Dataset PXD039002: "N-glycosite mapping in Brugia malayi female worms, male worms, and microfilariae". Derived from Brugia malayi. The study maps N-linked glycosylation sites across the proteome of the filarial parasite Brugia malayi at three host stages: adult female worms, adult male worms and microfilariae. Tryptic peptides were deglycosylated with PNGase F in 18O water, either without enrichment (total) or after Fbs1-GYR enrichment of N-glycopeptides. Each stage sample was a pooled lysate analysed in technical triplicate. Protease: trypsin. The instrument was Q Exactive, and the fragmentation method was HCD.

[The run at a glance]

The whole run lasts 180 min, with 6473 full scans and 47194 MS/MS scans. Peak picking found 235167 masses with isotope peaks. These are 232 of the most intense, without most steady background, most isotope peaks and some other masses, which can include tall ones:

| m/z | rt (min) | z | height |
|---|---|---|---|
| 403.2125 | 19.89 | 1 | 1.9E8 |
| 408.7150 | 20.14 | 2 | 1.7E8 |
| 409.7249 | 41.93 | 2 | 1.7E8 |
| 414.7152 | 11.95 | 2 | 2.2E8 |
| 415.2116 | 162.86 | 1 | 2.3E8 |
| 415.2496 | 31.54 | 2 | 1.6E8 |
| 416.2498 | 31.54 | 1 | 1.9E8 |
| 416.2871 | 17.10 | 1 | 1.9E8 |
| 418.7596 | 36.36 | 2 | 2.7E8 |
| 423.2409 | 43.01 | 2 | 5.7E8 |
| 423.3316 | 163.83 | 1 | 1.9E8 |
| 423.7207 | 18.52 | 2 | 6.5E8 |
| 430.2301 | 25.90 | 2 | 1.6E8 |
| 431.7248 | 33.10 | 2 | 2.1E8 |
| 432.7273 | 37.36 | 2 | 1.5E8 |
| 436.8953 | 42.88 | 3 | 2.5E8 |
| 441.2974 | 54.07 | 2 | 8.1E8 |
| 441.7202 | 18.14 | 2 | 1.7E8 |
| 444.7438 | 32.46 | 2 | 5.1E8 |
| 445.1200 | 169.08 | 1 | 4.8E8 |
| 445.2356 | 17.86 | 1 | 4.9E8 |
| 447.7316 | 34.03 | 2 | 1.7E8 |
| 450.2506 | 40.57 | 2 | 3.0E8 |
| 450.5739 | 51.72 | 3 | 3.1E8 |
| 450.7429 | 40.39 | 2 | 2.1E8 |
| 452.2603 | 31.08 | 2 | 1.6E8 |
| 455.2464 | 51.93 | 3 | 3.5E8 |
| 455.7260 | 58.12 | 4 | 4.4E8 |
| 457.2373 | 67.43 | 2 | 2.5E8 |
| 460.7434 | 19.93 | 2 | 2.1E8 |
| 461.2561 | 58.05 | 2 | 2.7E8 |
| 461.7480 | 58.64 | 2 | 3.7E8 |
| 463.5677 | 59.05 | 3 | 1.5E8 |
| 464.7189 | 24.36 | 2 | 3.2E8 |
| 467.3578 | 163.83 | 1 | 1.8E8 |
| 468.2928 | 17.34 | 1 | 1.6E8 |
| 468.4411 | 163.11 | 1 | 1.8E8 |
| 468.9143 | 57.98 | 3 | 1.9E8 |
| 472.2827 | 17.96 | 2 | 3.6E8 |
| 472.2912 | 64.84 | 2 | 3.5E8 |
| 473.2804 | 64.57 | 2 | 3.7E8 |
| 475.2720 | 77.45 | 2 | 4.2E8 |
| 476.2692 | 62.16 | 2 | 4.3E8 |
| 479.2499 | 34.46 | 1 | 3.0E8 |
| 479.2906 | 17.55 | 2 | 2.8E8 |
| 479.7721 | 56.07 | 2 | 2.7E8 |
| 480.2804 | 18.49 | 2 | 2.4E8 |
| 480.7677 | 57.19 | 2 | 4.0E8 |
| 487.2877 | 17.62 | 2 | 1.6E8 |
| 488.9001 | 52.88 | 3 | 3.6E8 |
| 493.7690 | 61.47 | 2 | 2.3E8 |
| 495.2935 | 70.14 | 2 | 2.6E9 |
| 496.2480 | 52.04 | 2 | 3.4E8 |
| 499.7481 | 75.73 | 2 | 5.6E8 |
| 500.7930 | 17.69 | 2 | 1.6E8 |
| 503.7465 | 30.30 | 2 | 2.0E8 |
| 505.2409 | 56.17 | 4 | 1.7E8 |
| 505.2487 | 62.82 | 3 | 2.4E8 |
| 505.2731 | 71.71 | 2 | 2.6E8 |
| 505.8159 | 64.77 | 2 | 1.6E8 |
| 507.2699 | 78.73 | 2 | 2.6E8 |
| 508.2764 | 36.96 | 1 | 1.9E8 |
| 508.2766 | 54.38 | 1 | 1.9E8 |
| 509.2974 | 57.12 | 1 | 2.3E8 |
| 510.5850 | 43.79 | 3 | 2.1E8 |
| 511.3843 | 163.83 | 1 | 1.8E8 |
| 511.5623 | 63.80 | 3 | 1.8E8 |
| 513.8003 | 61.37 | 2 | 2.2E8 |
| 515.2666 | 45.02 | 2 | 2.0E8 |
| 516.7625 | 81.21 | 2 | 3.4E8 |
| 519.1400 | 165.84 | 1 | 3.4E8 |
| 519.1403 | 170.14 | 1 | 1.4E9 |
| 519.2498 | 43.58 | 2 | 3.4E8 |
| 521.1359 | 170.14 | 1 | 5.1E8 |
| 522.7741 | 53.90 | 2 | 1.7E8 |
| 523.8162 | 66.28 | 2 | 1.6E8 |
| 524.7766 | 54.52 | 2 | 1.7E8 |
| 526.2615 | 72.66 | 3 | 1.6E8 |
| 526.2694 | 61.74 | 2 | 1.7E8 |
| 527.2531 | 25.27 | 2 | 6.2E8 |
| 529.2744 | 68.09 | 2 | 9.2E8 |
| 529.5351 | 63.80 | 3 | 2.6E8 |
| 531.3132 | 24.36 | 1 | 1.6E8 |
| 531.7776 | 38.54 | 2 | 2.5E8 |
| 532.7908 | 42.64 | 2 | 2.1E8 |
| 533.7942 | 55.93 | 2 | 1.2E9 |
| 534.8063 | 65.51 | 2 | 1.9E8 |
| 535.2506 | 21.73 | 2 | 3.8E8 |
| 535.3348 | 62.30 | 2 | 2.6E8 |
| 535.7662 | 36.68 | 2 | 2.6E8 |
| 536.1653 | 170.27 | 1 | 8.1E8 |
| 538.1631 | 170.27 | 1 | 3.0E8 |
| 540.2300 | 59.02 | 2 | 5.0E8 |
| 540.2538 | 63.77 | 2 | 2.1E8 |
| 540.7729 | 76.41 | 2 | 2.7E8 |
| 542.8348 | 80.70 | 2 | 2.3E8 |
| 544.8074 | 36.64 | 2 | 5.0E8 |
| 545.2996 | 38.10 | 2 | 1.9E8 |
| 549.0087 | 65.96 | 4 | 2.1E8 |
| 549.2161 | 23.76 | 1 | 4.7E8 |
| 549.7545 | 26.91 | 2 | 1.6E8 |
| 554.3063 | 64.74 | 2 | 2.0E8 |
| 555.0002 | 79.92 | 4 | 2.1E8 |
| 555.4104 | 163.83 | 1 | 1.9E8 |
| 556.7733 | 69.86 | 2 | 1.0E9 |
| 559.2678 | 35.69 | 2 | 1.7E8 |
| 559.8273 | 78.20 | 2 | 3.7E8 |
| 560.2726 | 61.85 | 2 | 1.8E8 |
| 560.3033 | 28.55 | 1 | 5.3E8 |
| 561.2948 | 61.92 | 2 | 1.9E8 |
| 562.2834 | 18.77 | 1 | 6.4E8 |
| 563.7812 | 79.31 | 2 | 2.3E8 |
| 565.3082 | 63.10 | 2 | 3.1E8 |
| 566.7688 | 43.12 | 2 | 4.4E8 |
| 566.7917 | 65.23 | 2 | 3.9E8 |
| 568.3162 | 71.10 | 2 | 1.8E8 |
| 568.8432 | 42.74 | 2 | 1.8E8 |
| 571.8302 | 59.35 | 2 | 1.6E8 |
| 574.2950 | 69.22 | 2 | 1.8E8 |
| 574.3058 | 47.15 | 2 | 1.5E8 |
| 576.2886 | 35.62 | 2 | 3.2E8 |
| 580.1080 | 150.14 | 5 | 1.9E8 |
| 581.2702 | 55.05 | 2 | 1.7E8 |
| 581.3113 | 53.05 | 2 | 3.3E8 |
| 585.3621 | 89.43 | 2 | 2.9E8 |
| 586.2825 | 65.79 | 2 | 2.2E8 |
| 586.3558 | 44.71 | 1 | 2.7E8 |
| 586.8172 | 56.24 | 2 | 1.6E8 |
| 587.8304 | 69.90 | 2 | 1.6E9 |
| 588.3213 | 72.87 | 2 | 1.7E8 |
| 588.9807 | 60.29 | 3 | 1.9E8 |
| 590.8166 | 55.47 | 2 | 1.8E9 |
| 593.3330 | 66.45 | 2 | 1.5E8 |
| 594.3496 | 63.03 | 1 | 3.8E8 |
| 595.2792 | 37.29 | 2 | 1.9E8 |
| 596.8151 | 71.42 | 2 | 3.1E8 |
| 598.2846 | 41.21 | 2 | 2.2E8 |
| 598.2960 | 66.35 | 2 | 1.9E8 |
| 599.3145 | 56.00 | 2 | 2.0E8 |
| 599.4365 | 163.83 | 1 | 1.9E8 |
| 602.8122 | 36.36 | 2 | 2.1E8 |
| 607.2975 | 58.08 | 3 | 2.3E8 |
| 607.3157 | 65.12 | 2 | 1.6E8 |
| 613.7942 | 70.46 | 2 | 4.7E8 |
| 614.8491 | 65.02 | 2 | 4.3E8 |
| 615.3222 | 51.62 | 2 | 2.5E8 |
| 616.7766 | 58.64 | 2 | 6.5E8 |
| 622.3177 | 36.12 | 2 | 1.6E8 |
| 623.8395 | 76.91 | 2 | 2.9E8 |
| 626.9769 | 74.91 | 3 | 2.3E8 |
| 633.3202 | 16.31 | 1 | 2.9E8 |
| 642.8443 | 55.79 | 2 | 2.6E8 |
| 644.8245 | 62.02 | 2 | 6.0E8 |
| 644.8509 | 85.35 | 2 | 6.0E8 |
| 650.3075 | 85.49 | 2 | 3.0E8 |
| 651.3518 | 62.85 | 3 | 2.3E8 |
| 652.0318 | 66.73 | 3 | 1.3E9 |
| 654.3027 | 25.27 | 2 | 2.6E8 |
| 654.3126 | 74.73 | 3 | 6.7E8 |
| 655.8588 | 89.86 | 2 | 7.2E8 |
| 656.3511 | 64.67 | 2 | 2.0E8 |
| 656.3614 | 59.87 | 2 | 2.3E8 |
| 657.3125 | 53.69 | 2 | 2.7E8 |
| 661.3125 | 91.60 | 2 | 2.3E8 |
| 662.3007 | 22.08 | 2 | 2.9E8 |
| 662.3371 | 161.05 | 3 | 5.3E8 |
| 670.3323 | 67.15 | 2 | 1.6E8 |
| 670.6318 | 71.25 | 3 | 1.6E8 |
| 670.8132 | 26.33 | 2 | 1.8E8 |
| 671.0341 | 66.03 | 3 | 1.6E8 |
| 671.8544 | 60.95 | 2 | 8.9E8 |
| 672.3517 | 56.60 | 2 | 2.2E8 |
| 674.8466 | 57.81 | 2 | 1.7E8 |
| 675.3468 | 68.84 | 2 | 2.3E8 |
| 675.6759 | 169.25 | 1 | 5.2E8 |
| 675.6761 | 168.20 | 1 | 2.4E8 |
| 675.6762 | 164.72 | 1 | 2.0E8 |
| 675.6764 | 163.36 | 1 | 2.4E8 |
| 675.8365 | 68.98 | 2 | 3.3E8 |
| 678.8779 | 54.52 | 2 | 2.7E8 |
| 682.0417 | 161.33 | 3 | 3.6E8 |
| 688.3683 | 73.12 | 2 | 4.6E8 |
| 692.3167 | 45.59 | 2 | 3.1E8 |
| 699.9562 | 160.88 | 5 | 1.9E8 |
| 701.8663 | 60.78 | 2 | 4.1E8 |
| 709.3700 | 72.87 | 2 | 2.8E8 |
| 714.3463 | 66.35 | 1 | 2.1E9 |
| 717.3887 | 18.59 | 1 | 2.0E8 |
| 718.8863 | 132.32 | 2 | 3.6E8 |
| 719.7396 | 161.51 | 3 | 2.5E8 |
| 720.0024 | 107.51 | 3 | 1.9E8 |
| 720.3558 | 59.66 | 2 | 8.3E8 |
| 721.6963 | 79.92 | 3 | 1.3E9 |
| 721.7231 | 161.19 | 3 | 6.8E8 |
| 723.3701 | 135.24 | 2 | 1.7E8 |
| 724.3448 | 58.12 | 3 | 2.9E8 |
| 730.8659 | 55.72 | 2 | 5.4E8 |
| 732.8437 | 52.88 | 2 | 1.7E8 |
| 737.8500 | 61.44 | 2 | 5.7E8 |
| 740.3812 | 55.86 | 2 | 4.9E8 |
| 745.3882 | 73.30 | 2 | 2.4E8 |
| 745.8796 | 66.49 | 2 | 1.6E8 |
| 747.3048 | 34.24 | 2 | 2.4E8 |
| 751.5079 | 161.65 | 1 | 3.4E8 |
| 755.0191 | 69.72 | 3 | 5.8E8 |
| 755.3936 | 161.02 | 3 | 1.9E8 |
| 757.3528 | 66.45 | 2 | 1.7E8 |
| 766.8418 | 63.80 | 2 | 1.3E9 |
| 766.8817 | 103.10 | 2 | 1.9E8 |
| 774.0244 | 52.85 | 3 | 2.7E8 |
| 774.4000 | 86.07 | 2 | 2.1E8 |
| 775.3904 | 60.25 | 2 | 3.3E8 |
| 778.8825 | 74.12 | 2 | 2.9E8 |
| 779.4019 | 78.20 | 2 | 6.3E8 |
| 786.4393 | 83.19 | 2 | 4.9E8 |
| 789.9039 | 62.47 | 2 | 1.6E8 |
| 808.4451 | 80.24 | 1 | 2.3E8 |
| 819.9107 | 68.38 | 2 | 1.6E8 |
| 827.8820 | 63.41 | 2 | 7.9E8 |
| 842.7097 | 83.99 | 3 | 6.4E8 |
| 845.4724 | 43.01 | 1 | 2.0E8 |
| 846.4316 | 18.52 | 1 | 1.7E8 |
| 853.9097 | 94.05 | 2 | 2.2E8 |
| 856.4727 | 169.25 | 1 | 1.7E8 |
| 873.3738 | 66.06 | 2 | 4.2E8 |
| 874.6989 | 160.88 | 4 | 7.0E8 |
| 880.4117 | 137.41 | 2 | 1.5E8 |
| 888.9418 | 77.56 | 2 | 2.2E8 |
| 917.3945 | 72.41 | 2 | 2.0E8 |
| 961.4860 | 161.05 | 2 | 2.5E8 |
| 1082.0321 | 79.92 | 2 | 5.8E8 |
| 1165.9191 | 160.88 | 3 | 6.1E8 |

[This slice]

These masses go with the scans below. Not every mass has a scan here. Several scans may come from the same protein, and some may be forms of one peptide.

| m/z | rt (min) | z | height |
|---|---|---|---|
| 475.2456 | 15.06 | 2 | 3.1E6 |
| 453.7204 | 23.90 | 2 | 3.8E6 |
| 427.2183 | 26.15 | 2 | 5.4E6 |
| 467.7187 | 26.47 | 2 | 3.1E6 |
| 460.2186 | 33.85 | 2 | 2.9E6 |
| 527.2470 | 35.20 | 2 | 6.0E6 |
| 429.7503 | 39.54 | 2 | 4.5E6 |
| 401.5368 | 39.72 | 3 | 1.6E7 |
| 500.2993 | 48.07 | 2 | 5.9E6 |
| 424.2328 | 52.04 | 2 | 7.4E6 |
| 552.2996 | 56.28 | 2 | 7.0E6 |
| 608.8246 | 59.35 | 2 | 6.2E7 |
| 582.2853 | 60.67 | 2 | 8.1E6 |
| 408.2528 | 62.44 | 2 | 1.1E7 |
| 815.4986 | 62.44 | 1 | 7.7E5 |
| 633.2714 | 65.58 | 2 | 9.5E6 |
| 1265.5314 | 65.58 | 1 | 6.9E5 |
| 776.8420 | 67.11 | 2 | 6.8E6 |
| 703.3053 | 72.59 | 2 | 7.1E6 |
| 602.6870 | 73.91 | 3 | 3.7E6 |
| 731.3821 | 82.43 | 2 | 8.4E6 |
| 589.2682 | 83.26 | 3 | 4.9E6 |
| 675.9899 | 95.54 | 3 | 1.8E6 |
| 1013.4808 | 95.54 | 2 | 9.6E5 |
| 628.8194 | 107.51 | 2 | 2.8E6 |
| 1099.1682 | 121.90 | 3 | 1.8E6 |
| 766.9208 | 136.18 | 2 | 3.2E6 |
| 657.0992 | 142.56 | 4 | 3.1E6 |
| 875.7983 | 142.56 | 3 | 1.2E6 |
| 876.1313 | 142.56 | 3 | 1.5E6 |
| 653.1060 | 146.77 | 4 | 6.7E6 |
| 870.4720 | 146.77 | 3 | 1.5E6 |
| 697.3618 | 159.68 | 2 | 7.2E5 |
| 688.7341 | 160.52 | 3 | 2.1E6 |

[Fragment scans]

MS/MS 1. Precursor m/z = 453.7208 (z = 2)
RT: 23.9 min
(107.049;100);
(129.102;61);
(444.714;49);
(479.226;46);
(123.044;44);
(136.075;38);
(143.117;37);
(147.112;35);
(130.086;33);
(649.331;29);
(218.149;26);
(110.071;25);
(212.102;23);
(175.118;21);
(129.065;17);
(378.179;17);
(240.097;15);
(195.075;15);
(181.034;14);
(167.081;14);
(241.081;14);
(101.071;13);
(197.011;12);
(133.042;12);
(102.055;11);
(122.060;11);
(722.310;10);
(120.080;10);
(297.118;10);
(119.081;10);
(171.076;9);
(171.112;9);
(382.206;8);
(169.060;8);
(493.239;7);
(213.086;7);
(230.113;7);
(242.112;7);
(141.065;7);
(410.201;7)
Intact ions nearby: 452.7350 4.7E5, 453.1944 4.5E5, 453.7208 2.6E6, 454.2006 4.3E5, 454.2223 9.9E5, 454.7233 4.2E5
Proposed sequence: QEGLTC[Carbamidomethyl]AK
P(correct): 0.99
Source protein: Phosphotransferase (bma-hxk-1.1, A0A0I9NBR7)
Labelled peaks:
101.071 a1
102.055 Imm-E
129.102 y1-H2O
130.086 y1-NH3
133.042 Imm-C(cam)
147.112 y1
218.149 y2
230.113 a2
240.097 b2-H2O
241.081 b2-NH3
297.118 b3-H2O
378.179 y3
410.201 b4-H2O
444.714 parent-H2O^2
479.226 y4
649.331 y6

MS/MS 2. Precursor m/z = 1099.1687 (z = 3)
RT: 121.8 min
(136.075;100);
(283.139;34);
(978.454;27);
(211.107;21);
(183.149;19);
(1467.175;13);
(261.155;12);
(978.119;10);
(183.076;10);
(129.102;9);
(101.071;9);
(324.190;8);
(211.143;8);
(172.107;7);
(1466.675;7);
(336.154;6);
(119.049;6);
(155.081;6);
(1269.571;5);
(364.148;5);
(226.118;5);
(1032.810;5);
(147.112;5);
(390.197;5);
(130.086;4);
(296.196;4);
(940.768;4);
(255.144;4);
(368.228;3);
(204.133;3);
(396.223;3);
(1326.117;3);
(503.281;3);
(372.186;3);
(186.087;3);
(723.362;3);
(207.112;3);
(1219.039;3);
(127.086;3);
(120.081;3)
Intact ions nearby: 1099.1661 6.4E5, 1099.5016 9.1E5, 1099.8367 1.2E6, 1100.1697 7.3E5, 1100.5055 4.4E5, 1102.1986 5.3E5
Proposed sequence: no confident match

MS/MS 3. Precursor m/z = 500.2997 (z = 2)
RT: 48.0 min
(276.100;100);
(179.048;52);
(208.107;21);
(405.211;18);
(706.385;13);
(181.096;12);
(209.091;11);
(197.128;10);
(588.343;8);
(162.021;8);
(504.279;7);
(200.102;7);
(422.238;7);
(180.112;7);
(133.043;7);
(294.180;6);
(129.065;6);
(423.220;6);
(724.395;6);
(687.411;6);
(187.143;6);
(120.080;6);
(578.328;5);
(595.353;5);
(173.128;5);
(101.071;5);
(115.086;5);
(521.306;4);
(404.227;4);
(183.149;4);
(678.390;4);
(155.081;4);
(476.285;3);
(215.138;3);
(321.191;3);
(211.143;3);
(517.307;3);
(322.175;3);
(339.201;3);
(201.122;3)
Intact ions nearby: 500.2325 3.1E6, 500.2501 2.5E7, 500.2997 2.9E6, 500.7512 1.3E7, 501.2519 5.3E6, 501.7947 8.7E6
Proposed sequence: GAALVAAVATR
P(correct): 0.90
Source protein: Phosphotransferase (bma-hxk-1.1, A0A0I9NBR7)
Labelled peaks:
101.071 a2
129.065 b2
200.102 b3
517.307 y5
588.343 y6
687.411 y7

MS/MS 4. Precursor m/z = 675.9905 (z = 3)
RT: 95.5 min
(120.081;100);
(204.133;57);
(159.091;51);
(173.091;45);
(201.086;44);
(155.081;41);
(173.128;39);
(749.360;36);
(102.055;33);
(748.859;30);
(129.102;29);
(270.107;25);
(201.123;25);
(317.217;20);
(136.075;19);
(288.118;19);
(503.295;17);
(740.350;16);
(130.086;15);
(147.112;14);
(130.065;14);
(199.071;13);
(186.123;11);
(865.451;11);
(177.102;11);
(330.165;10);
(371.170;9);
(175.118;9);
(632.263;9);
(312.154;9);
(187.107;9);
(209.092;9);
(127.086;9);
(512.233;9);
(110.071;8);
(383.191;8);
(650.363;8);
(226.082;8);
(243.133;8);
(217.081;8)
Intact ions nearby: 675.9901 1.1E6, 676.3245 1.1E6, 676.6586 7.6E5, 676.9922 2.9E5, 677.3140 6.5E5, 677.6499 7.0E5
Proposed sequence: AESLEPGFSNENTFWLGK
P(correct): 0.99
Source protein: Bm9285 (Bm9285, A0A1U7F3C2)
Labelled peaks:
102.055 Imm-E
120.081 Imm-F
127.086 int PG-CO
129.102 y1-H2O
130.086 y1-NH3
147.112 y1
155.081 int PG
159.091 Imm-W
173.091 a2
173.128 int SL-CO
186.123 y2-H2O
187.107 y2-NH3
199.071 int ES-H2O
201.086 b2
201.123 int SL
204.133 y2
217.081 int ES
243.133 int LE
270.107 b3-H2O
288.118 b3
312.154 int ESL-H2O
317.217 y3
330.165 int ESL
383.191 b4-H2O
503.295 y4
512.233 b5-H2O
632.263 int PGFSNE
650.363 y5
740.350 y13-NH3^2
748.859 y13^2
749.360 y13^2 iso1
865.451 y7

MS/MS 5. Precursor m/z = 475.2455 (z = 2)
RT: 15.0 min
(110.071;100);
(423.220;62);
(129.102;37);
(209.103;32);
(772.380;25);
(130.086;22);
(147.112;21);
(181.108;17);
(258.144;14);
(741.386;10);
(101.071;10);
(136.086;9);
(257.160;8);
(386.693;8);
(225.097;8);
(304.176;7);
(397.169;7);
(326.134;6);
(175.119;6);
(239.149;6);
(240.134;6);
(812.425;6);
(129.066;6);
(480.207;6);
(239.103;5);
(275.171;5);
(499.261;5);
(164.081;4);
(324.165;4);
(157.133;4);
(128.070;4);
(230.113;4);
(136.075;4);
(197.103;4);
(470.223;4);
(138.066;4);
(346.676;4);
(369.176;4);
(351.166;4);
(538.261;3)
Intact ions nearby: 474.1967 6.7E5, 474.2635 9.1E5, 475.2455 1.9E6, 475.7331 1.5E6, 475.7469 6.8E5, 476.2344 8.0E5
Proposed sequence: HALESHQK
P(correct): 0.99
Source protein: Bm9285 (Bm9285, A0A1U7F3C2)
Labelled peaks:
101.071 Imm-Q
110.071 Imm-H
129.102 y1-H2O
130.086 y1-NH3
147.112 y1
181.108 a2
197.103 int SH-CO
209.103 b2
225.097 int SH
257.160 y2-H2O
258.144 y2-NH3
275.171 y2
304.176 b3-H2O
499.261 y4
538.261 b5
741.386 y6
812.425 y7

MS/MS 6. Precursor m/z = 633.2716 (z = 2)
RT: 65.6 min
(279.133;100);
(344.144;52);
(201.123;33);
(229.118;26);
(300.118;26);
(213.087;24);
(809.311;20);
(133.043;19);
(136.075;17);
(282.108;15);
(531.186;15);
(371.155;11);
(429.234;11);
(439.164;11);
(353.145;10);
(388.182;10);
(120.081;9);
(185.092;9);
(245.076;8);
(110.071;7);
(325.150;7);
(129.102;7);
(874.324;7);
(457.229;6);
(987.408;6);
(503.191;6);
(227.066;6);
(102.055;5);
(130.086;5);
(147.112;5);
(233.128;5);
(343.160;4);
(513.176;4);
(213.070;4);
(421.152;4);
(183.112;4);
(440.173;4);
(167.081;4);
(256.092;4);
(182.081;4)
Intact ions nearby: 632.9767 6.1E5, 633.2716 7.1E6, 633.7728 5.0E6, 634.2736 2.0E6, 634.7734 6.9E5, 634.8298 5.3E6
Proposed sequence: VEDIPDSAC[Carbamidomethyl]PY
P(correct): 0.99
Source protein: Bm9285 (Bm9285, A0A1U7F3C2)
Labelled peaks:
102.055 Imm-E
133.043 Imm-C(cam)
136.075 Imm-Y
182.081 y1
185.092 int PD-CO
201.123 a2
213.087 int PD
227.066 int ED-H2O
229.118 b2
245.076 int ED
279.133 y2
282.108 int PDS-H2O
300.118 int PDS
344.144 b3
371.155 int PDSA
421.152 y3-H2O
429.234 a4
439.164 y3
457.229 b4
531.186 int PDSAC[Carbamidomethyl]
809.311 y7
987.408 b9

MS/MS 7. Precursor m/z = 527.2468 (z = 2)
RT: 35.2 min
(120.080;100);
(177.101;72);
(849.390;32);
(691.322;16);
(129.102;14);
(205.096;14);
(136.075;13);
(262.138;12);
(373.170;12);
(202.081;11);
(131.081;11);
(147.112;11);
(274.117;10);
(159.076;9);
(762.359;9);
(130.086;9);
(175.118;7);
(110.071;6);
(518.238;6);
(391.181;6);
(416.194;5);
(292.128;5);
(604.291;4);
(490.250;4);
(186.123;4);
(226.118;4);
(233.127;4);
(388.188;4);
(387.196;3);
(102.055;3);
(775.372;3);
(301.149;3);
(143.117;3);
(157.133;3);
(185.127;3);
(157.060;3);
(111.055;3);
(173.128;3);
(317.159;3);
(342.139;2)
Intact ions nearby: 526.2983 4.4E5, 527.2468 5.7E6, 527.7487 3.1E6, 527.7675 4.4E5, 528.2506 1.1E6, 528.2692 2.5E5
Proposed sequence: GFSASNVEDK
P(correct): 0.99
Source protein: Phosphotransferase (bma-hxk-1.1, A0A0I9NBR7)
Labelled peaks:
102.055 Imm-E
120.080 Imm-F
129.102 y1-H2O
130.086 y1-NH3
131.081 int SA-CO
147.112 y1
159.076 int SA
177.101 a2
202.081 int SN
205.096 b2
262.138 y2
274.117 b3-H2O
292.128 b3
301.149 int SNV
373.170 y3-H2O
391.181 y3
416.194 y8-H2O^2
490.250 y4
518.238 parent-H2O^2
604.291 y5
691.322 y6
762.359 y7
849.390 y8

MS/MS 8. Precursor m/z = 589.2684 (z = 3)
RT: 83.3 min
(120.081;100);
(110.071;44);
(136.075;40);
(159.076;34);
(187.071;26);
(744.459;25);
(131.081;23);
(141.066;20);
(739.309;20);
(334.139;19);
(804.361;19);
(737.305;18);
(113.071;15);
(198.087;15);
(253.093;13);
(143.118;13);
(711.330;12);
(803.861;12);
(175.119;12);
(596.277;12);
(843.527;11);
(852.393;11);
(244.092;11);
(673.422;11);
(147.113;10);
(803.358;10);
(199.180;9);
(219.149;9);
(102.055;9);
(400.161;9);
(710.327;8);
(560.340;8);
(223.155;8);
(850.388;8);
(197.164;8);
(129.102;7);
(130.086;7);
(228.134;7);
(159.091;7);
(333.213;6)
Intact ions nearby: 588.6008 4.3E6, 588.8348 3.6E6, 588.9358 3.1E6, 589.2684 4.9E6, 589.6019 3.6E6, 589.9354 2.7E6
Proposed sequence: GTGEGLFDHIAEC[Carbamidomethyl]MAR with an M+2 precursor
P(correct): 0.90
Source protein: Phosphotransferase (bma-hxk-1.1, A0A0I9NBR7)
Labelled peaks:
102.055 Imm-E
110.071 Imm-H
120.081 Imm-F
131.081 a2
141.066 b2-H2O
159.076 b2
175.119 y1
187.071 int GE
198.087 b3-H2O
244.092 int GEG
253.093 int DH
400.161 int FDH
710.327 y12^2
737.305 y6
803.358 y14^2
803.861 y14^2 iso1
804.361 y14^2 iso2
850.388 y7

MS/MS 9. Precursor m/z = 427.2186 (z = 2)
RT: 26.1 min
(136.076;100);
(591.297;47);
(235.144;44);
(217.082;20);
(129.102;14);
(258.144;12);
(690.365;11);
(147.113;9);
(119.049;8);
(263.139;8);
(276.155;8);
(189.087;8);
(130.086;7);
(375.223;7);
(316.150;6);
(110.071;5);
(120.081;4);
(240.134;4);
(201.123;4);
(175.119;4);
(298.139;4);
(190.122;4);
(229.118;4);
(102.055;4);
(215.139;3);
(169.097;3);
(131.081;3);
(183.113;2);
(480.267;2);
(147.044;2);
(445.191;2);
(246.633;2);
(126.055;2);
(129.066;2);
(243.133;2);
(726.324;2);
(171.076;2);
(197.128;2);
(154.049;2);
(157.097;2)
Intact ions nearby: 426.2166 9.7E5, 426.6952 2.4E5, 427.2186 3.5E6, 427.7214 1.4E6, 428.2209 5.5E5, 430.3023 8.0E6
Proposed sequence: YVSEVEK
P(correct): 0.90
Source protein: Phosphotransferase (bma-hxk-1.1, A0A0I9NBR7)
Labelled peaks:
102.055 Imm-E
129.102 y1-H2O
130.086 y1-NH3
136.076 Imm-Y
147.113 y1
189.087 int SE-CO
201.123 int EV-CO
217.082 int SE
229.118 int EV
235.144 a2
258.144 y2-H2O
263.139 b2
276.155 y2
298.139 int VSE-H2O
316.150 int VSE
375.223 y3
445.191 int SEVE
591.297 y5
690.365 y6

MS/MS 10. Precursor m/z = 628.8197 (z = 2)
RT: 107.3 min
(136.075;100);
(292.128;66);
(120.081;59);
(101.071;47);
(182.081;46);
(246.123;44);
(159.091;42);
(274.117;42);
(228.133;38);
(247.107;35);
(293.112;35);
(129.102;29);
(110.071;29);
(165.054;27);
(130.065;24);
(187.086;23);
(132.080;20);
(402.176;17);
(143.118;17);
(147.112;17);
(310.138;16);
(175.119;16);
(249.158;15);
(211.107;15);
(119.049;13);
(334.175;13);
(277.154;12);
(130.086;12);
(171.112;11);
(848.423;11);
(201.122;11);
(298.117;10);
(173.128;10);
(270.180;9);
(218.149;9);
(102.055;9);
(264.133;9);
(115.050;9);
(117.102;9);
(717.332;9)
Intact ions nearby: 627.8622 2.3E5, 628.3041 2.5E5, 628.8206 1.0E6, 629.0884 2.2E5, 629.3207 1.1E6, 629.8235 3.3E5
Proposed sequence: SWQYLGIVQY
P(correct): 0.99
Source protein: Bm9285 (Bm9285, A0A1U7F3C2)
Labelled peaks:
101.071 Imm-Q
136.075 Imm-Y
159.091 Imm-W
182.081 y1
246.123 a2
270.180 int GIV
274.117 b2
292.128 y2-H2O
293.112 y2-NH3
310.138 y2
334.175 int YLG
402.176 b3
717.332 b6-H2O
848.423 b7

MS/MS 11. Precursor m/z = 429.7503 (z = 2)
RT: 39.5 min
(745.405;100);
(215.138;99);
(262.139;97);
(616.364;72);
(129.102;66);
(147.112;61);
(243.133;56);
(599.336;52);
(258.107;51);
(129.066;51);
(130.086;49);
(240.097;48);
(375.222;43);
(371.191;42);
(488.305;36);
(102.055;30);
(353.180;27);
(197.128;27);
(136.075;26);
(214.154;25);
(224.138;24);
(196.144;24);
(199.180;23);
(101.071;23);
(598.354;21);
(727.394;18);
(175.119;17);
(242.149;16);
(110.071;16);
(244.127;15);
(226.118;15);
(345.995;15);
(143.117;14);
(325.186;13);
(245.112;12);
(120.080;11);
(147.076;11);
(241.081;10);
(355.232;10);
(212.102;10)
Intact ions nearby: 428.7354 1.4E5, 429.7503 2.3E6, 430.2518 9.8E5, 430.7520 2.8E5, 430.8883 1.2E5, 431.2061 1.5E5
Proposed sequence: IEQLIDK
P(correct): 0.99
Source protein: Phosphotransferase (bma-hxk-1.1, A0A0I9NBR7)
Labelled peaks:
101.071 Imm-Q
102.055 Imm-E
129.102 y1-H2O
130.086 y1-NH3
147.112 y1
214.154 int QL-CO
215.138 a2
240.097 int EQ-H2O
242.149 int QL
243.133 b2
244.127 y2-H2O
245.112 y2-NH3
258.107 int EQ
262.139 y2
353.180 b3-H2O
355.232 int QLI
371.191 b3
375.222 y3
488.305 y4
598.354 y5-H2O
599.336 y5-NH3
616.364 y5
727.394 y6-H2O
745.405 y6

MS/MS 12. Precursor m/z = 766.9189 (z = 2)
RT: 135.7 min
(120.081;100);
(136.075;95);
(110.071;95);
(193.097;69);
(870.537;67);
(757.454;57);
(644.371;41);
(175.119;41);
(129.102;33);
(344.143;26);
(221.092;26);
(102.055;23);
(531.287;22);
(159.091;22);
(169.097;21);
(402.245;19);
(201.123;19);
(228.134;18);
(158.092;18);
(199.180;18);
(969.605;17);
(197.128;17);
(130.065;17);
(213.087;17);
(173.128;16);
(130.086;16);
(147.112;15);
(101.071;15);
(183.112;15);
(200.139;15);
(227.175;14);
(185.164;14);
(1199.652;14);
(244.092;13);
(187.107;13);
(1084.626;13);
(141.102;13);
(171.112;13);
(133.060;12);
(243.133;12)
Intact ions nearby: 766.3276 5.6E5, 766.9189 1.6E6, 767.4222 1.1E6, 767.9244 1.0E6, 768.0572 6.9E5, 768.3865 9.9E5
Proposed sequence: GYLDDVILLENLR
P(correct): 0.99
Source protein: Bm9285 (Bm9285, A0A1U7F3C2)
Labelled peaks:
102.055 Imm-E
136.075 Imm-Y
158.092 y1-NH3
175.119 y1
193.097 a2
199.180 int IL-CO
200.139 int NL-CO
221.092 b2
227.175 int IL
228.134 int NL
243.133 int LE
244.092 int EN
344.143 int LDD
402.245 y3
531.287 y4
644.371 y5
757.454 y6
870.537 y7
969.605 y8
1084.626 y9
1199.652 y10

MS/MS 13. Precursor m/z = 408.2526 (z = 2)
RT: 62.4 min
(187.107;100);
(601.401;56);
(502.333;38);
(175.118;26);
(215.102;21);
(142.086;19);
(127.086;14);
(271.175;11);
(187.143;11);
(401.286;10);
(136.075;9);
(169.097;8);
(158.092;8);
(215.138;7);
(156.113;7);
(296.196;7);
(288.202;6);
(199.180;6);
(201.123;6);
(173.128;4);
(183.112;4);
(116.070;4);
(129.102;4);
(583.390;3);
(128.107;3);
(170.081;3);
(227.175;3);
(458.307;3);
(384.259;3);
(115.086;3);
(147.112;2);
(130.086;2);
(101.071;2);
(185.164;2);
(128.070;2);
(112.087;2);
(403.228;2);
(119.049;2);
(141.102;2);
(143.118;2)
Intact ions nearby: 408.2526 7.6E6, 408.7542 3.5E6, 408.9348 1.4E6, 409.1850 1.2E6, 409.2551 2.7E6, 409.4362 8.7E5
Proposed sequence: DVVTLLR
P(correct): 0.99
Source protein: Phosphotransferase (bma-hxk-1.1, A0A0I9NBR7)
Labelled peaks:
112.087 Imm-R-NH3
158.092 y1-NH3
173.128 int VT-CO
175.118 y1
183.112 int VT-H2O
187.107 a2
187.143 int TL-CO
199.180 int LL-CO
201.123 int VT
215.102 b2
215.138 int TL
227.175 int LL
271.175 y2-NH3
288.202 y2
384.259 y3-NH3
401.286 y3
502.333 y4
583.390 y5-H2O
601.401 y5

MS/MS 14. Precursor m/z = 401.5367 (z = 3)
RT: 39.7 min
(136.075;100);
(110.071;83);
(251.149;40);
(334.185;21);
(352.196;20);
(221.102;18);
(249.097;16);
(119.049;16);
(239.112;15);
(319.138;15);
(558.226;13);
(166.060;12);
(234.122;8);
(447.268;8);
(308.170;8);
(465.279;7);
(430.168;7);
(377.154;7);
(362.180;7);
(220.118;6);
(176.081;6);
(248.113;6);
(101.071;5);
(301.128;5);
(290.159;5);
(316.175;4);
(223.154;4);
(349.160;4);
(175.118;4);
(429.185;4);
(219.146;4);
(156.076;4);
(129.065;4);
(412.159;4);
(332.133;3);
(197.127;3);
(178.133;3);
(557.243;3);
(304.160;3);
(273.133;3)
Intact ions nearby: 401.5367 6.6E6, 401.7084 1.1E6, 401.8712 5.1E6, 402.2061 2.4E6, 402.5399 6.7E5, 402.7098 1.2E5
Proposed sequence: unknown

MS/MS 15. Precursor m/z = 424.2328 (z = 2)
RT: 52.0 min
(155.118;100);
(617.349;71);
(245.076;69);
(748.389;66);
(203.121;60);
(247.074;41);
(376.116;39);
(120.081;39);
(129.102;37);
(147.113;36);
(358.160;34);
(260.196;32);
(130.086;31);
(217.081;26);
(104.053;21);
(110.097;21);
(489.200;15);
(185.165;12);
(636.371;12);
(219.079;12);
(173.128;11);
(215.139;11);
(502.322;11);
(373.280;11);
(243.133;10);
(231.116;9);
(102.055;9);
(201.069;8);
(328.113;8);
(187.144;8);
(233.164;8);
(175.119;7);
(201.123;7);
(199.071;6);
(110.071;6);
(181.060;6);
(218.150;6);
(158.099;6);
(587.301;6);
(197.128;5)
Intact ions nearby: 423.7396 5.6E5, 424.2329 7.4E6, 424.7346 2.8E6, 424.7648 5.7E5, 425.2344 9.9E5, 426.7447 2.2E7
Proposed sequence: VMDELLK
P(correct): 0.99
Source protein: Phosphotransferase (bma-hxk-1.1, A0A0I9NBR7)
Labelled peaks:
102.055 Imm-E
104.053 Imm-M
129.102 y1-H2O
130.086 y1-NH3
147.113 y1
203.121 a2
231.116 b2
260.196 y2
358.160 int DEL
373.280 y3
376.116 int MDE
489.200 int MDEL
502.322 y4
617.349 y5
748.389 y6

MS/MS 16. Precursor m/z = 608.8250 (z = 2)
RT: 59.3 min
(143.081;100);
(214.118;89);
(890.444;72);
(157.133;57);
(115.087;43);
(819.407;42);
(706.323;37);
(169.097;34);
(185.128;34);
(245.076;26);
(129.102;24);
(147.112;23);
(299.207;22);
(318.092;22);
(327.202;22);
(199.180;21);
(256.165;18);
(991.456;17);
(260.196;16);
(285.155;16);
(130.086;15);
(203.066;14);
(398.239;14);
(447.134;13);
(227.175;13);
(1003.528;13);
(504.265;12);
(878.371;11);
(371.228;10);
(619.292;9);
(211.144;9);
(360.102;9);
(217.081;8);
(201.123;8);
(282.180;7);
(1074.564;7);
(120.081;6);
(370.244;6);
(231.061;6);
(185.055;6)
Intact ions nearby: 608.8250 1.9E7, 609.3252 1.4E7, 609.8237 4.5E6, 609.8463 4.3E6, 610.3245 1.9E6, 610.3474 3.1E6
Proposed sequence: AAAIALSDDELK
P(correct): 0.99
Source protein: Bm9285 (Bm9285, A0A1U7F3C2)
Labelled peaks:
115.087 a2
129.102 y1-H2O
130.086 y1-NH3
143.081 b2
147.112 y1
157.133 int AI-CO
185.055 int SD-H2O
185.128 int AI
201.123 int LS
203.066 int SD
214.118 b3
217.081 int DE-CO
231.061 int DD
245.076 int DE
256.165 int AAI
260.196 y2
299.207 a4
318.092 int SDD
327.202 b4
360.102 int DDE
370.244 a5
371.228 y3-H2O
398.239 b5
447.134 int SDDE
504.265 y4
619.292 y5
706.323 y6
819.407 y7
890.444 y8
1003.528 y9
1074.564 y10

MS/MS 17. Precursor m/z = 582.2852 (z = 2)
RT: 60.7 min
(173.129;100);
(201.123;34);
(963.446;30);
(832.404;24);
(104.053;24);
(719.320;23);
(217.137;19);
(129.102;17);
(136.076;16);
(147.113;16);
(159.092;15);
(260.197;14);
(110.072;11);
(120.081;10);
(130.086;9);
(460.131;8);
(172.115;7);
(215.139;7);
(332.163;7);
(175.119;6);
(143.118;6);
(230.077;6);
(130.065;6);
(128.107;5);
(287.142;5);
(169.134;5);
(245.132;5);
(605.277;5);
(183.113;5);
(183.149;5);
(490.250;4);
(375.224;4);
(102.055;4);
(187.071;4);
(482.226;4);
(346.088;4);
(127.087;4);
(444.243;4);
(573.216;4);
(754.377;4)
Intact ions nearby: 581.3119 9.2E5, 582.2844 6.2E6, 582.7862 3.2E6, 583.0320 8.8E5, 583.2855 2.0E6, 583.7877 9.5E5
Proposed sequence: SLMLNDDDLK
P(correct): 0.99
Source protein: Phosphotransferase (bma-hxk-1.1, A0A0I9NBR7)
Labelled peaks:
104.053 Imm-M
129.102 y1-H2O
130.086 y1-NH3
147.113 y1
173.129 a2
183.113 b2-H2O
201.123 b2
217.137 int LM-CO
230.077 int ND
245.132 int LM
260.197 y2
332.163 b3
346.088 int DDD
375.224 y3
460.131 int NDDD
482.226 y8^2
490.250 y4
605.277 y5
719.320 y6
832.404 y7
963.446 y8

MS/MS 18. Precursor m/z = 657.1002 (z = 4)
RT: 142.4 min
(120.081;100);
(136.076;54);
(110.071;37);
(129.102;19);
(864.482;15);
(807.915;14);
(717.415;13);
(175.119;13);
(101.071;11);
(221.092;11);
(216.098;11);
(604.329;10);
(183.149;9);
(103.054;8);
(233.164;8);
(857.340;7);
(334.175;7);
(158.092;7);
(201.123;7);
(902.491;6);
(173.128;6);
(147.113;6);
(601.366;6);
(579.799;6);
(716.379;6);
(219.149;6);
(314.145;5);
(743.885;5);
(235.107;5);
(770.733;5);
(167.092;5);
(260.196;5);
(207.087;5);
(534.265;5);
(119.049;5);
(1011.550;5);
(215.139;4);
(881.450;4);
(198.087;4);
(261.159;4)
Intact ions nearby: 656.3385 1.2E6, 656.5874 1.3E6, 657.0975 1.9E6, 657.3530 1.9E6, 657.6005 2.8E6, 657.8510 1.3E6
Proposed sequence: YGLYKPGLHEISQQFFINTELK
P(correct): 0.90
Source protein: Bm7008 (Bma-kdp-1, A0A0H5SAN7)
Labelled peaks:
101.071 Imm-Q
110.071 Imm-H
120.081 Imm-F
129.102 y1-H2O
136.076 Imm-Y
147.113 y1
173.128 int IS-CO
198.087 int SQ-H2O
201.123 int IS
216.098 int SQ
221.092 b2
233.164 int FI-CO
260.196 y2
261.159 int FI
334.175 b3
534.265 int PGLHE
579.799 b10^2
604.329 y5
717.415 y6
743.885 b13^2
807.915 b14^2
864.482 y7
881.450 b15^2
1011.550 y8

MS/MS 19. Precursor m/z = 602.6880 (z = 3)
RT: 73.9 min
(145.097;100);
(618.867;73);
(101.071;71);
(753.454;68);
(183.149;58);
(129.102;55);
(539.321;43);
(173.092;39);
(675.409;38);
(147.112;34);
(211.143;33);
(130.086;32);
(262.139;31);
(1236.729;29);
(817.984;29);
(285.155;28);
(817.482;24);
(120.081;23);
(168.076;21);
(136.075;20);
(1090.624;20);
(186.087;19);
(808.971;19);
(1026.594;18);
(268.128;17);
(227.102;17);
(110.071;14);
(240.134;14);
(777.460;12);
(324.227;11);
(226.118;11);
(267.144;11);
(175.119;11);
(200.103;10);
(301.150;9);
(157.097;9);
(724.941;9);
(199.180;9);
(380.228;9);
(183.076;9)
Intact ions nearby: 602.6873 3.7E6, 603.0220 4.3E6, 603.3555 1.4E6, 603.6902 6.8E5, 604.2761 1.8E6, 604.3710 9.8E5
Proposed sequence: TAQGVLPILARPEVVDK
P(correct): 0.99
Source protein: Branchpoint-bridging protein (Bma-sfa-1, A0A0J9XV33)
Labelled peaks:
101.071 Imm-Q
129.102 y1-H2O
130.086 y1-NH3
145.097 a2
147.112 y1
157.097 int GV
173.092 b2
183.149 int LP-CO
186.087 int QG
200.103 int AQ
211.143 int LP
227.102 int PE
262.139 y2
285.155 int QGV
301.150 b3
324.227 int LPI
618.867 y11^2
675.409 y12^2
724.941 y13^2
753.454 y14^2
808.971 y15-NH3^2
817.482 y15^2
817.984 y15^2 iso1
1026.594 y9
1236.729 y11

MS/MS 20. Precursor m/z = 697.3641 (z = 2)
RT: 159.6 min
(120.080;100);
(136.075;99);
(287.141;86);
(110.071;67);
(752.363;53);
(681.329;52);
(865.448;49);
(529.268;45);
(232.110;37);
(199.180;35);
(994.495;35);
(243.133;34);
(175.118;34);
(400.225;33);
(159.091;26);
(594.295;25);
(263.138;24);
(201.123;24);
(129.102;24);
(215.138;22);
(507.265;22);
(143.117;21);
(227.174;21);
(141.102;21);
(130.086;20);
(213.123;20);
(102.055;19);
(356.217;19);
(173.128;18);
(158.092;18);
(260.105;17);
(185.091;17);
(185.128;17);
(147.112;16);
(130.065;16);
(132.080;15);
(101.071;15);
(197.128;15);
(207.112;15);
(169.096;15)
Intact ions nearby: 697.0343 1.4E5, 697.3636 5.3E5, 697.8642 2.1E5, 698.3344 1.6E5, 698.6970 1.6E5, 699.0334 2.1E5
Proposed sequence: [Acetyl]-MLLELASSFANR
P(correct): 0.99
Source protein: Phosphotransferase (bma-hxk-1.1, A0A0I9NBR7)
Labelled peaks:
102.055 Imm-E
120.080 Imm-F
158.092 y1-NH3
175.118 y1
185.128 int LA
199.180 int LL-CO
215.138 int LE-CO
227.174 int LL
243.133 int LE
287.141 b2
356.217 int LLE
400.225 b3
507.265 y4
529.268 b4
594.295 y5
681.329 y6
752.363 y7
865.448 y8
994.495 y9

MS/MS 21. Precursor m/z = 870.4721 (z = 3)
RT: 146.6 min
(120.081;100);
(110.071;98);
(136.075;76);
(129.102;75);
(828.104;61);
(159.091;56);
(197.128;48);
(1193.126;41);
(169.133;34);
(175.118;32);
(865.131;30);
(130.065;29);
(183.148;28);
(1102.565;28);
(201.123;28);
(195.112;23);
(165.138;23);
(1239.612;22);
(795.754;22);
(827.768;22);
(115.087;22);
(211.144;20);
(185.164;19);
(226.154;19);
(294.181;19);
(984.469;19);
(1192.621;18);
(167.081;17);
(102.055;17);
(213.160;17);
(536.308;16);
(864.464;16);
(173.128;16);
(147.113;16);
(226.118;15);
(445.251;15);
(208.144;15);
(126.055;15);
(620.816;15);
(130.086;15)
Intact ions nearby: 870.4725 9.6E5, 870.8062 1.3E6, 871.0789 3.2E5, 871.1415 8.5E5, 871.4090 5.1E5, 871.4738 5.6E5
Proposed sequence: KPPPVLEWNPLVHTEWQLGVGGR
P(correct): 0.60
Source protein: Bm7008 (Bma-kdp-1, A0A0H5SAN7), if the peptide is right
Labelled peaks:
102.055 Imm-E
110.071 Imm-H
159.091 Imm-W
175.118 y1
208.144 b2-H2O
226.154 b2
294.181 int PPV
445.251 y5
536.308 int PPVLE
827.768 y22^3
828.104 y22^3 iso1
864.464 parent-H2O^3
1102.565 y10
1192.621 y21^2
1193.126 y21^2 iso1
1239.612 y11

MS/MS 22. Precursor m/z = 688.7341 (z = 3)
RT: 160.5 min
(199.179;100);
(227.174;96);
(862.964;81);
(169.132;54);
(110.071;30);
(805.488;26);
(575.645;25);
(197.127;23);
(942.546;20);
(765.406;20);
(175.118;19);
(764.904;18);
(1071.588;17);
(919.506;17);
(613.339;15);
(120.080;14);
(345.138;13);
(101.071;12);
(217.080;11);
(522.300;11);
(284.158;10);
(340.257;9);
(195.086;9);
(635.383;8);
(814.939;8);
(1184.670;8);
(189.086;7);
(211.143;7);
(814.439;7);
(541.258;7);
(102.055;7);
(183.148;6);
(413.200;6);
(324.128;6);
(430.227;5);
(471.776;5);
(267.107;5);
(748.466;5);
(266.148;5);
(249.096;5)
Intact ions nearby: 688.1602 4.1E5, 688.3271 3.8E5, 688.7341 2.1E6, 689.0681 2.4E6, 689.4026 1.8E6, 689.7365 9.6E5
Proposed sequence: LLLPVSEQIEHGLLSFIR
P(correct): 0.99
Source protein: Bm9477 (Bm9477, A0A0J9XR68)
Labelled peaks:
101.071 Imm-Q
102.055 Imm-E
110.071 Imm-H
120.080 Imm-F
169.132 int PV-CO
175.118 y1
183.148 int LP-CO
189.086 int SE-CO
195.086 int HG
197.127 int PV
199.179 a2
211.143 int LP
217.080 int SE
227.174 b2
249.096 int EH-H2O
266.148 int PVS-H2O
267.107 int EH
284.158 int PVS
324.128 int EHG
340.257 b3
345.138 int SEQ
413.200 int PVSE
471.776 y8^2
522.300 y4
541.258 int PVSEQ
575.645 y15^3
613.339 y16^3
635.383 y5
748.466 y6
764.904 y13^2
765.406 y13^2 iso1
805.488 y7
814.439 y14^2
814.939 y14^2 iso1
862.964 y15^2
919.506 y16^2
942.546 y8
1071.588 y9
1184.670 y10

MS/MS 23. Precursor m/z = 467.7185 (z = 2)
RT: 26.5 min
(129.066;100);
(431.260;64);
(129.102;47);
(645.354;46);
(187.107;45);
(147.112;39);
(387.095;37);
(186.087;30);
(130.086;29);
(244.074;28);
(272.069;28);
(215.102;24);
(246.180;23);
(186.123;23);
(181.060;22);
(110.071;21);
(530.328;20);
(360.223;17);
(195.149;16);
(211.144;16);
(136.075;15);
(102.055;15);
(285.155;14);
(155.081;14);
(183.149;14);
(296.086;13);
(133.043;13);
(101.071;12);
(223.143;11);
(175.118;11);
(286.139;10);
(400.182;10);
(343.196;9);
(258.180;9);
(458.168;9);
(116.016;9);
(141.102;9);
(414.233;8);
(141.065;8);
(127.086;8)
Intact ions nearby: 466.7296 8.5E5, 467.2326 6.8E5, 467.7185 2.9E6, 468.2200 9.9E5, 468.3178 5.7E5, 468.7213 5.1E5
Proposed sequence: EC[Carbamidomethyl]DVANVK
P(correct): 0.99
Source protein: Bm7008 (Bma-kdp-1, A0A0H5SAN7)
Labelled peaks:
102.055 a1
129.102 y1-H2O
130.086 y1-NH3
133.043 Imm-C(cam)
147.112 y1
246.180 y2
272.069 b2-H2O
285.155 int VAN
286.139 int DVA
343.196 y3-NH3
360.223 y3
387.095 b3-H2O
400.182 int DVAN
414.233 y4-NH3
431.260 y4
530.328 y5
645.354 y6

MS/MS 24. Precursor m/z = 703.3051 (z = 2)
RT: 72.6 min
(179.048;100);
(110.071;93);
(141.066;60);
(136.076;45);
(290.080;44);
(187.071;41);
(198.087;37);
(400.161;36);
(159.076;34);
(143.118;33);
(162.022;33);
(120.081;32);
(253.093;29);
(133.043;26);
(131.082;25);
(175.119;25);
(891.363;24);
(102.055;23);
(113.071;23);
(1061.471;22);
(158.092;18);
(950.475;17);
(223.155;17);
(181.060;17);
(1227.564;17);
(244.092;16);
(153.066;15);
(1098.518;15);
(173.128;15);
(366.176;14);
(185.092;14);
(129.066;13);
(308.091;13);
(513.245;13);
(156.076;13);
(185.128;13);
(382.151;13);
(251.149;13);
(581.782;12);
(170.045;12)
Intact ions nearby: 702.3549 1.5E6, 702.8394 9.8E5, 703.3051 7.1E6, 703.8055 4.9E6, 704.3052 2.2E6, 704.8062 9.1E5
Proposed sequence: GTGEGLFDHIAEC[Carbamidomethyl]
P(correct): 0.85
Source protein: Phosphotransferase (bma-hxk-1.1, A0A0I9NBR7)
Labelled peaks:
102.055 Imm-E
110.071 Imm-H
120.081 Imm-F
131.082 a2
133.043 Imm-C(cam)
141.066 b2-H2O
159.076 b2
179.048 y1
185.128 int IA
187.071 int GE
198.087 b3-H2O
223.155 int HI-CO
244.092 int GEG
251.149 int HI
253.093 int DH
290.080 y2-H2O
308.091 y2
366.176 int DHI
400.161 int FDH
513.245 int LFDH
891.363 y7
1061.471 y9
1098.518 b11
1227.564 b12

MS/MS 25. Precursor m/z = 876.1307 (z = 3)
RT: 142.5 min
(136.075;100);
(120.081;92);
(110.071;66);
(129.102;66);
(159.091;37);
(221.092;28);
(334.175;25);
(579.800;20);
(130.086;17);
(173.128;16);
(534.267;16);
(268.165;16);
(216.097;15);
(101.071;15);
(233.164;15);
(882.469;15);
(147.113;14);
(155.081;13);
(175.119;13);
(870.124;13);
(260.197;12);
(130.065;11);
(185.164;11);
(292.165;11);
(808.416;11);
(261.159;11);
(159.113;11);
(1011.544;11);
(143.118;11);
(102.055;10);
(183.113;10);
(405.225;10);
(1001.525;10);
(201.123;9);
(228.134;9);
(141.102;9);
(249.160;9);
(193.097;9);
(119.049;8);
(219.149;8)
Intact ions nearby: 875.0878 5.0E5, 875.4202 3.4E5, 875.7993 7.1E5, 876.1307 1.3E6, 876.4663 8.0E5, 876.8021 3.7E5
Proposed sequence: YGLYKPGLHEISQQFFINTELK with an M+1 precursor
P(correct): 0.85
Source protein: Bm7008 (Bma-kdp-1, A0A0H5SAN7)
Labelled peaks:
101.071 Imm-Q
102.055 Imm-E
110.071 Imm-H
120.081 Imm-F
129.102 y1-H2O
130.086 y1-NH3
136.075 Imm-Y
147.113 y1
155.081 int PG
173.128 int IS-CO
183.113 int IS-H2O
193.097 a2
201.123 int IS
216.097 int SQ
221.092 b2
228.134 int IN
233.164 int FI-CO
260.197 y2
261.159 int FI
268.165 int PGL
292.165 int YK
334.175 b3
405.225 int PGLH
534.267 int PGLHE
579.800 b10^2
870.124 parent-NH3^3
1011.544 y8

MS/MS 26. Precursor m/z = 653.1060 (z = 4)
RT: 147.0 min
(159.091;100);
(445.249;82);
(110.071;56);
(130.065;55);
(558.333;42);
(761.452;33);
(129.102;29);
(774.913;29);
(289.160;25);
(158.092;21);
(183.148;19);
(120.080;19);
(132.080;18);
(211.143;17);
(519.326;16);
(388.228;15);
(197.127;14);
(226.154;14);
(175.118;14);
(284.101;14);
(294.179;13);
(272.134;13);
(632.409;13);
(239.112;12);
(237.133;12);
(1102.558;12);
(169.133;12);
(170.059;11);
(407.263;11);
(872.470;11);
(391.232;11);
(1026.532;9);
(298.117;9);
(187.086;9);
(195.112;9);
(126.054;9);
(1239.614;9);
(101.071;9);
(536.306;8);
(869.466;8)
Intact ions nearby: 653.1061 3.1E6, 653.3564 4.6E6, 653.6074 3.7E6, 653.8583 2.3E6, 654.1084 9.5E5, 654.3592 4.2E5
Proposed sequence: KPPPVLEWNPLVHTEWQLGVGGR
P(correct): 0.99
Source protein: Bm7008 (Bma-kdp-1, A0A0H5SAN7)
Labelled peaks:
101.071 Imm-Q
110.071 Imm-H
158.092 y1-NH3
159.091 Imm-W
169.133 int PV-CO
175.118 y1
183.148 int PL-CO
195.112 int PP
197.127 int PV
211.143 int PL
226.154 b2
237.133 int VH
239.112 int HT
272.134 y3-NH3
289.160 y3
294.179 int PPV
388.228 y4
391.232 int PPPV
407.263 int PPVL
445.249 y5
519.326 b5
536.306 int PPVLE
558.333 y6
632.409 b6
761.452 b7
774.913 y14^2
869.466 b15^2
872.470 y8
1026.532 b17^2
1102.558 y10
1239.614 y11

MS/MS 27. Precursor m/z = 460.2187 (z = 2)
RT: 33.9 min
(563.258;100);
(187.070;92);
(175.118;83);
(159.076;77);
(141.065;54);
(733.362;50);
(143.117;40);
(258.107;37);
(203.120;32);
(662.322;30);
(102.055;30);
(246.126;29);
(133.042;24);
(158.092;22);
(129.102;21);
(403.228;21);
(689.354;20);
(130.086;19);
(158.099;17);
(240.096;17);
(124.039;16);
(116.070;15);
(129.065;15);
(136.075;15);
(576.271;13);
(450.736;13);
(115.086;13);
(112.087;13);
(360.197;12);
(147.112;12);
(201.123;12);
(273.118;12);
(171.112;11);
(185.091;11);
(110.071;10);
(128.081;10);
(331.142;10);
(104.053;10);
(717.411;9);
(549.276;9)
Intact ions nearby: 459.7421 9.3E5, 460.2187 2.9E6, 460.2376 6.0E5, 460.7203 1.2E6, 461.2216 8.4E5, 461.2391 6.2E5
Proposed sequence: GEAVC[Carbamidomethyl]LDR
P(correct): 0.99
Source protein: Mitochondrial import inner membrane translocase subunit (bma-tin-10, A0A0K0J064)
Labelled peaks:
102.055 Imm-E
112.087 Imm-R-NH3
133.042 Imm-C(cam)
143.117 int AV-CO
158.092 y1-NH3
159.076 a2
171.112 int AV
175.118 y1
187.070 b2
240.096 b3-H2O
258.107 b3
273.118 y2-NH3
331.142 int AVC[Carbamidomethyl]
403.228 y3
563.258 y4
662.322 y5
733.362 y6

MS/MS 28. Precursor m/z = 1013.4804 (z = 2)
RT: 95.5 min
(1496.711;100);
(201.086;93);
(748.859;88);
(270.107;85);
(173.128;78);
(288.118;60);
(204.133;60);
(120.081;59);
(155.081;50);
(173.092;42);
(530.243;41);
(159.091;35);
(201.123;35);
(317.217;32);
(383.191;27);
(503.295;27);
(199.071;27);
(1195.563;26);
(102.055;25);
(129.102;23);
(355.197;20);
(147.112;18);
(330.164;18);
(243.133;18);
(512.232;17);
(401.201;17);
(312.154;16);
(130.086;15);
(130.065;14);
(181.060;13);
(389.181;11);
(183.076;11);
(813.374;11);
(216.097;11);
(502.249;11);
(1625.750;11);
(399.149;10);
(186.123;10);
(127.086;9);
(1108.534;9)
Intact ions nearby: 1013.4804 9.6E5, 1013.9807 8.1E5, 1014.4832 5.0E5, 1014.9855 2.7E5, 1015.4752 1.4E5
Same neutral mass as scan 4, in a different charge state and at about the same time. Recurring here: that scan's b2, b3, y1, y2, y3, y4 and y13^2.
Proposed sequence: AESLEPGFSNENTFWLGK
P(correct): 0.99
Source protein: Bm9285 (Bm9285, A0A1U7F3C2)
Labelled peaks:
102.055 Imm-E
120.081 Imm-F
127.086 int PG-CO
129.102 y1-H2O
130.086 y1-NH3
147.112 y1
155.081 int PG
159.091 Imm-W
173.092 a2
173.128 int SL-CO
183.076 b2-H2O
186.123 y2-H2O
201.086 b2
201.123 int SL
204.133 y2
216.097 int NT
243.133 int LE
270.107 b3-H2O
288.118 b3
312.154 int ESL-H2O
317.217 y3
330.164 int ESL
383.191 b4-H2O
389.181 int PGFS
401.201 b4
502.249 a5
503.295 y4
512.232 b5-H2O
530.243 b5
748.859 y13^2
813.374 y14^2
1108.534 y9
1195.563 y10
1496.711 y13
1625.750 y14

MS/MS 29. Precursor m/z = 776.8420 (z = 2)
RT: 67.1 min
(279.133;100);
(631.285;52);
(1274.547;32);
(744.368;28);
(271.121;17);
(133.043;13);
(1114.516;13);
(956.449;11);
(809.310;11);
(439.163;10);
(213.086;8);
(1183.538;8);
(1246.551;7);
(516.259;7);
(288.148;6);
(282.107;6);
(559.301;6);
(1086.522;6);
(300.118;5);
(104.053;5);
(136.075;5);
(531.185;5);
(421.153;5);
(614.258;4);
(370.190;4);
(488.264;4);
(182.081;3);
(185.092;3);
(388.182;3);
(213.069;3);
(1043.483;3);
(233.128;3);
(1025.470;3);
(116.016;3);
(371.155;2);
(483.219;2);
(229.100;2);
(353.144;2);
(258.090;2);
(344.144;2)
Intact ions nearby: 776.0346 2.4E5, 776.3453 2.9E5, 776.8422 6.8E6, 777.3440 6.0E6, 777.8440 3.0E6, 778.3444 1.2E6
Relative to scan 6, the neutral mass is about 287.14 Da heavier. The peaks in common include that scan's y1, y2, y3 and y7. Shifted by that mass: scan 6's b2 to 516.259 (b4 here), b3 to 631.285 (b5 here), b4 to 744.368 (b6 here), b9 to 1274.547 (b11 here).
Proposed sequence: MRVEDIPDSAC[Carbamidomethyl]PY
P(correct): 0.99
Source protein: Bm9285 (Bm9285, A0A1U7F3C2)
Labelled peaks:
104.053 Imm-M
133.043 Imm-C(cam)
136.075 Imm-Y
182.081 y1
185.092 int PD-CO
213.086 int PD
258.090 int C[Carbamidomethyl]P
271.121 b2-NH3
279.133 y2
282.107 int PDS-H2O
288.148 b2
300.118 int PDS
344.144 int VED
370.190 b3-NH3
371.155 int PDSA
421.153 y3-H2O
439.163 y3
488.264 a4
516.259 b4
531.185 int PDSAC[Carbamidomethyl]
614.258 b5-NH3
631.285 b5
744.368 b6
809.310 y7
956.449 b8
1025.470 b9-H2O
1043.483 b9
1086.522 a10
1114.516 b10
1246.551 a11
1274.547 b11

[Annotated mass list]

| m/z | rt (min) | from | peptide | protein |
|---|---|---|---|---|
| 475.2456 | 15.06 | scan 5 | HALESHQK | Bm9285 (A0A1U7F3C2) |
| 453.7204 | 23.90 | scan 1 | QEGLTC[Carbamidomethyl]AK | bma-hxk-1.1 |
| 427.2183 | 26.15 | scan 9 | YVSEVEK | bma-hxk-1.1 |
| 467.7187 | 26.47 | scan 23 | EC[Carbamidomethyl]DVANVK | Bma-kdp-1 |
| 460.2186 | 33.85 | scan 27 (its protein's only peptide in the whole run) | GEAVC[Carbamidomethyl]LDR | bma-tin-10 (rests on one peptide) |
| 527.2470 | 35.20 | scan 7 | GFSASNVEDK | bma-hxk-1.1 |
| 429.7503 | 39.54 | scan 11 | IEQLIDK | bma-hxk-1.1 |
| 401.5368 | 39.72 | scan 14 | not assigned | - |
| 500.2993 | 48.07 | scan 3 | GAALVAAVATR | bma-hxk-1.1 |
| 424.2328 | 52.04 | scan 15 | VMDELLK | bma-hxk-1.1 |
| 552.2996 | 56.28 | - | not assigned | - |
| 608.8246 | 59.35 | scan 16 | AAAIALSDDELK | Bm9285 (A0A1U7F3C2) |
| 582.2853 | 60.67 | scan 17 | SLMLNDDDLK | bma-hxk-1.1 |
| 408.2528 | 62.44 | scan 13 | DVVTLLR | bma-hxk-1.1 |
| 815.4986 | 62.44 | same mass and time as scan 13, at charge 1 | DVVTLLR | bma-hxk-1.1 |
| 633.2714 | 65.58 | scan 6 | VEDIPDSAC[Carbamidomethyl]PY | Bm9285 (A0A1U7F3C2) |
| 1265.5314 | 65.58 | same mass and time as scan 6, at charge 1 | VEDIPDSAC[Carbamidomethyl]PY | Bm9285 (A0A1U7F3C2) |
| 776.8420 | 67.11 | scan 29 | MRVEDIPDSAC[Carbamidomethyl]PY | Bm9285 (A0A1U7F3C2) |
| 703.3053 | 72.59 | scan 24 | GTGEGLFDHIAEC[Carbamidomethyl] | bma-hxk-1.1 |
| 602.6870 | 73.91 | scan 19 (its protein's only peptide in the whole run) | TAQGVLPILARPEVVDK | Bma-sfa-1 (rests on one peptide) |
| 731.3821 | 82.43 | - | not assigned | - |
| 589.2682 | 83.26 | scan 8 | GTGEGLFDHIAEC[Carbamidomethyl]MAR with an M+2 precursor | bma-hxk-1.1 |
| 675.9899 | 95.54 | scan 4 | AESLEPGFSNENTFWLGK | Bm9285 (A0A1U7F3C2) |
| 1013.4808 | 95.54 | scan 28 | AESLEPGFSNENTFWLGK | Bm9285 (A0A1U7F3C2) |
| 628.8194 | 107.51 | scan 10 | SWQYLGIVQY | Bm9285 (A0A1U7F3C2) |
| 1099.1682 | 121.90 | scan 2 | not assigned | - |
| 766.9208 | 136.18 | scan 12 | GYLDDVILLENLR | Bm9285 (A0A1U7F3C2) |
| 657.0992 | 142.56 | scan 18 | YGLYKPGLHEISQQFFINTELK | Bma-kdp-1 |
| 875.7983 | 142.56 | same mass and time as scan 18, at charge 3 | YGLYKPGLHEISQQFFINTELK | Bma-kdp-1 |
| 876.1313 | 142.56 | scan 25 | YGLYKPGLHEISQQFFINTELK with an M+1 precursor | Bma-kdp-1 |
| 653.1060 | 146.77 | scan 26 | KPPPVLEWNPLVHTEWQLGVGGR | Bma-kdp-1 |
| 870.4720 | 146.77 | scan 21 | KPPPVLEWNPLVHTEWQLGVGGR (uncertain) | Bma-kdp-1, if the peptide is right |
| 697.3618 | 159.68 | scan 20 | [Acetyl]-MLLELASSFANR | bma-hxk-1.1 |
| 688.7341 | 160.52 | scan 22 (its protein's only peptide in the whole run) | LLLPVSEQIEHGLLSFIR | Bm9477 (A0A0J9XR68) (rests on one peptide) |

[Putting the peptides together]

- Scans 1, 3, 7, 8, 9, 11, 13, 15, 17, 20 and 24: 11 peptides of Phosphotransferase (bma-hxk-1.1, A0A0I9NBR7). These scans cover residues 1-12, 47-56, 58-64, 137-152, 177-184, 191-207, 361-367, 454-460 and 476-486 of its 498 residues.
- Scans 4, 5, 6, 10, 12, 16, 28 and 29: 7 peptides of Bm9285 (Bm9285, A0A1U7F3C2). These scans cover residues 31-42, 66-78, 181-190, 197-222 and 267-279 of its 279 residues.
- Scans 18, 23, 25 and 26: 3 peptides of Bm7008 (Bma-kdp-1, A0A0H5SAN7). These scans cover residues 39-46, 89-111 and 130-151 of its 205 residues. Scan 21 may belong here too.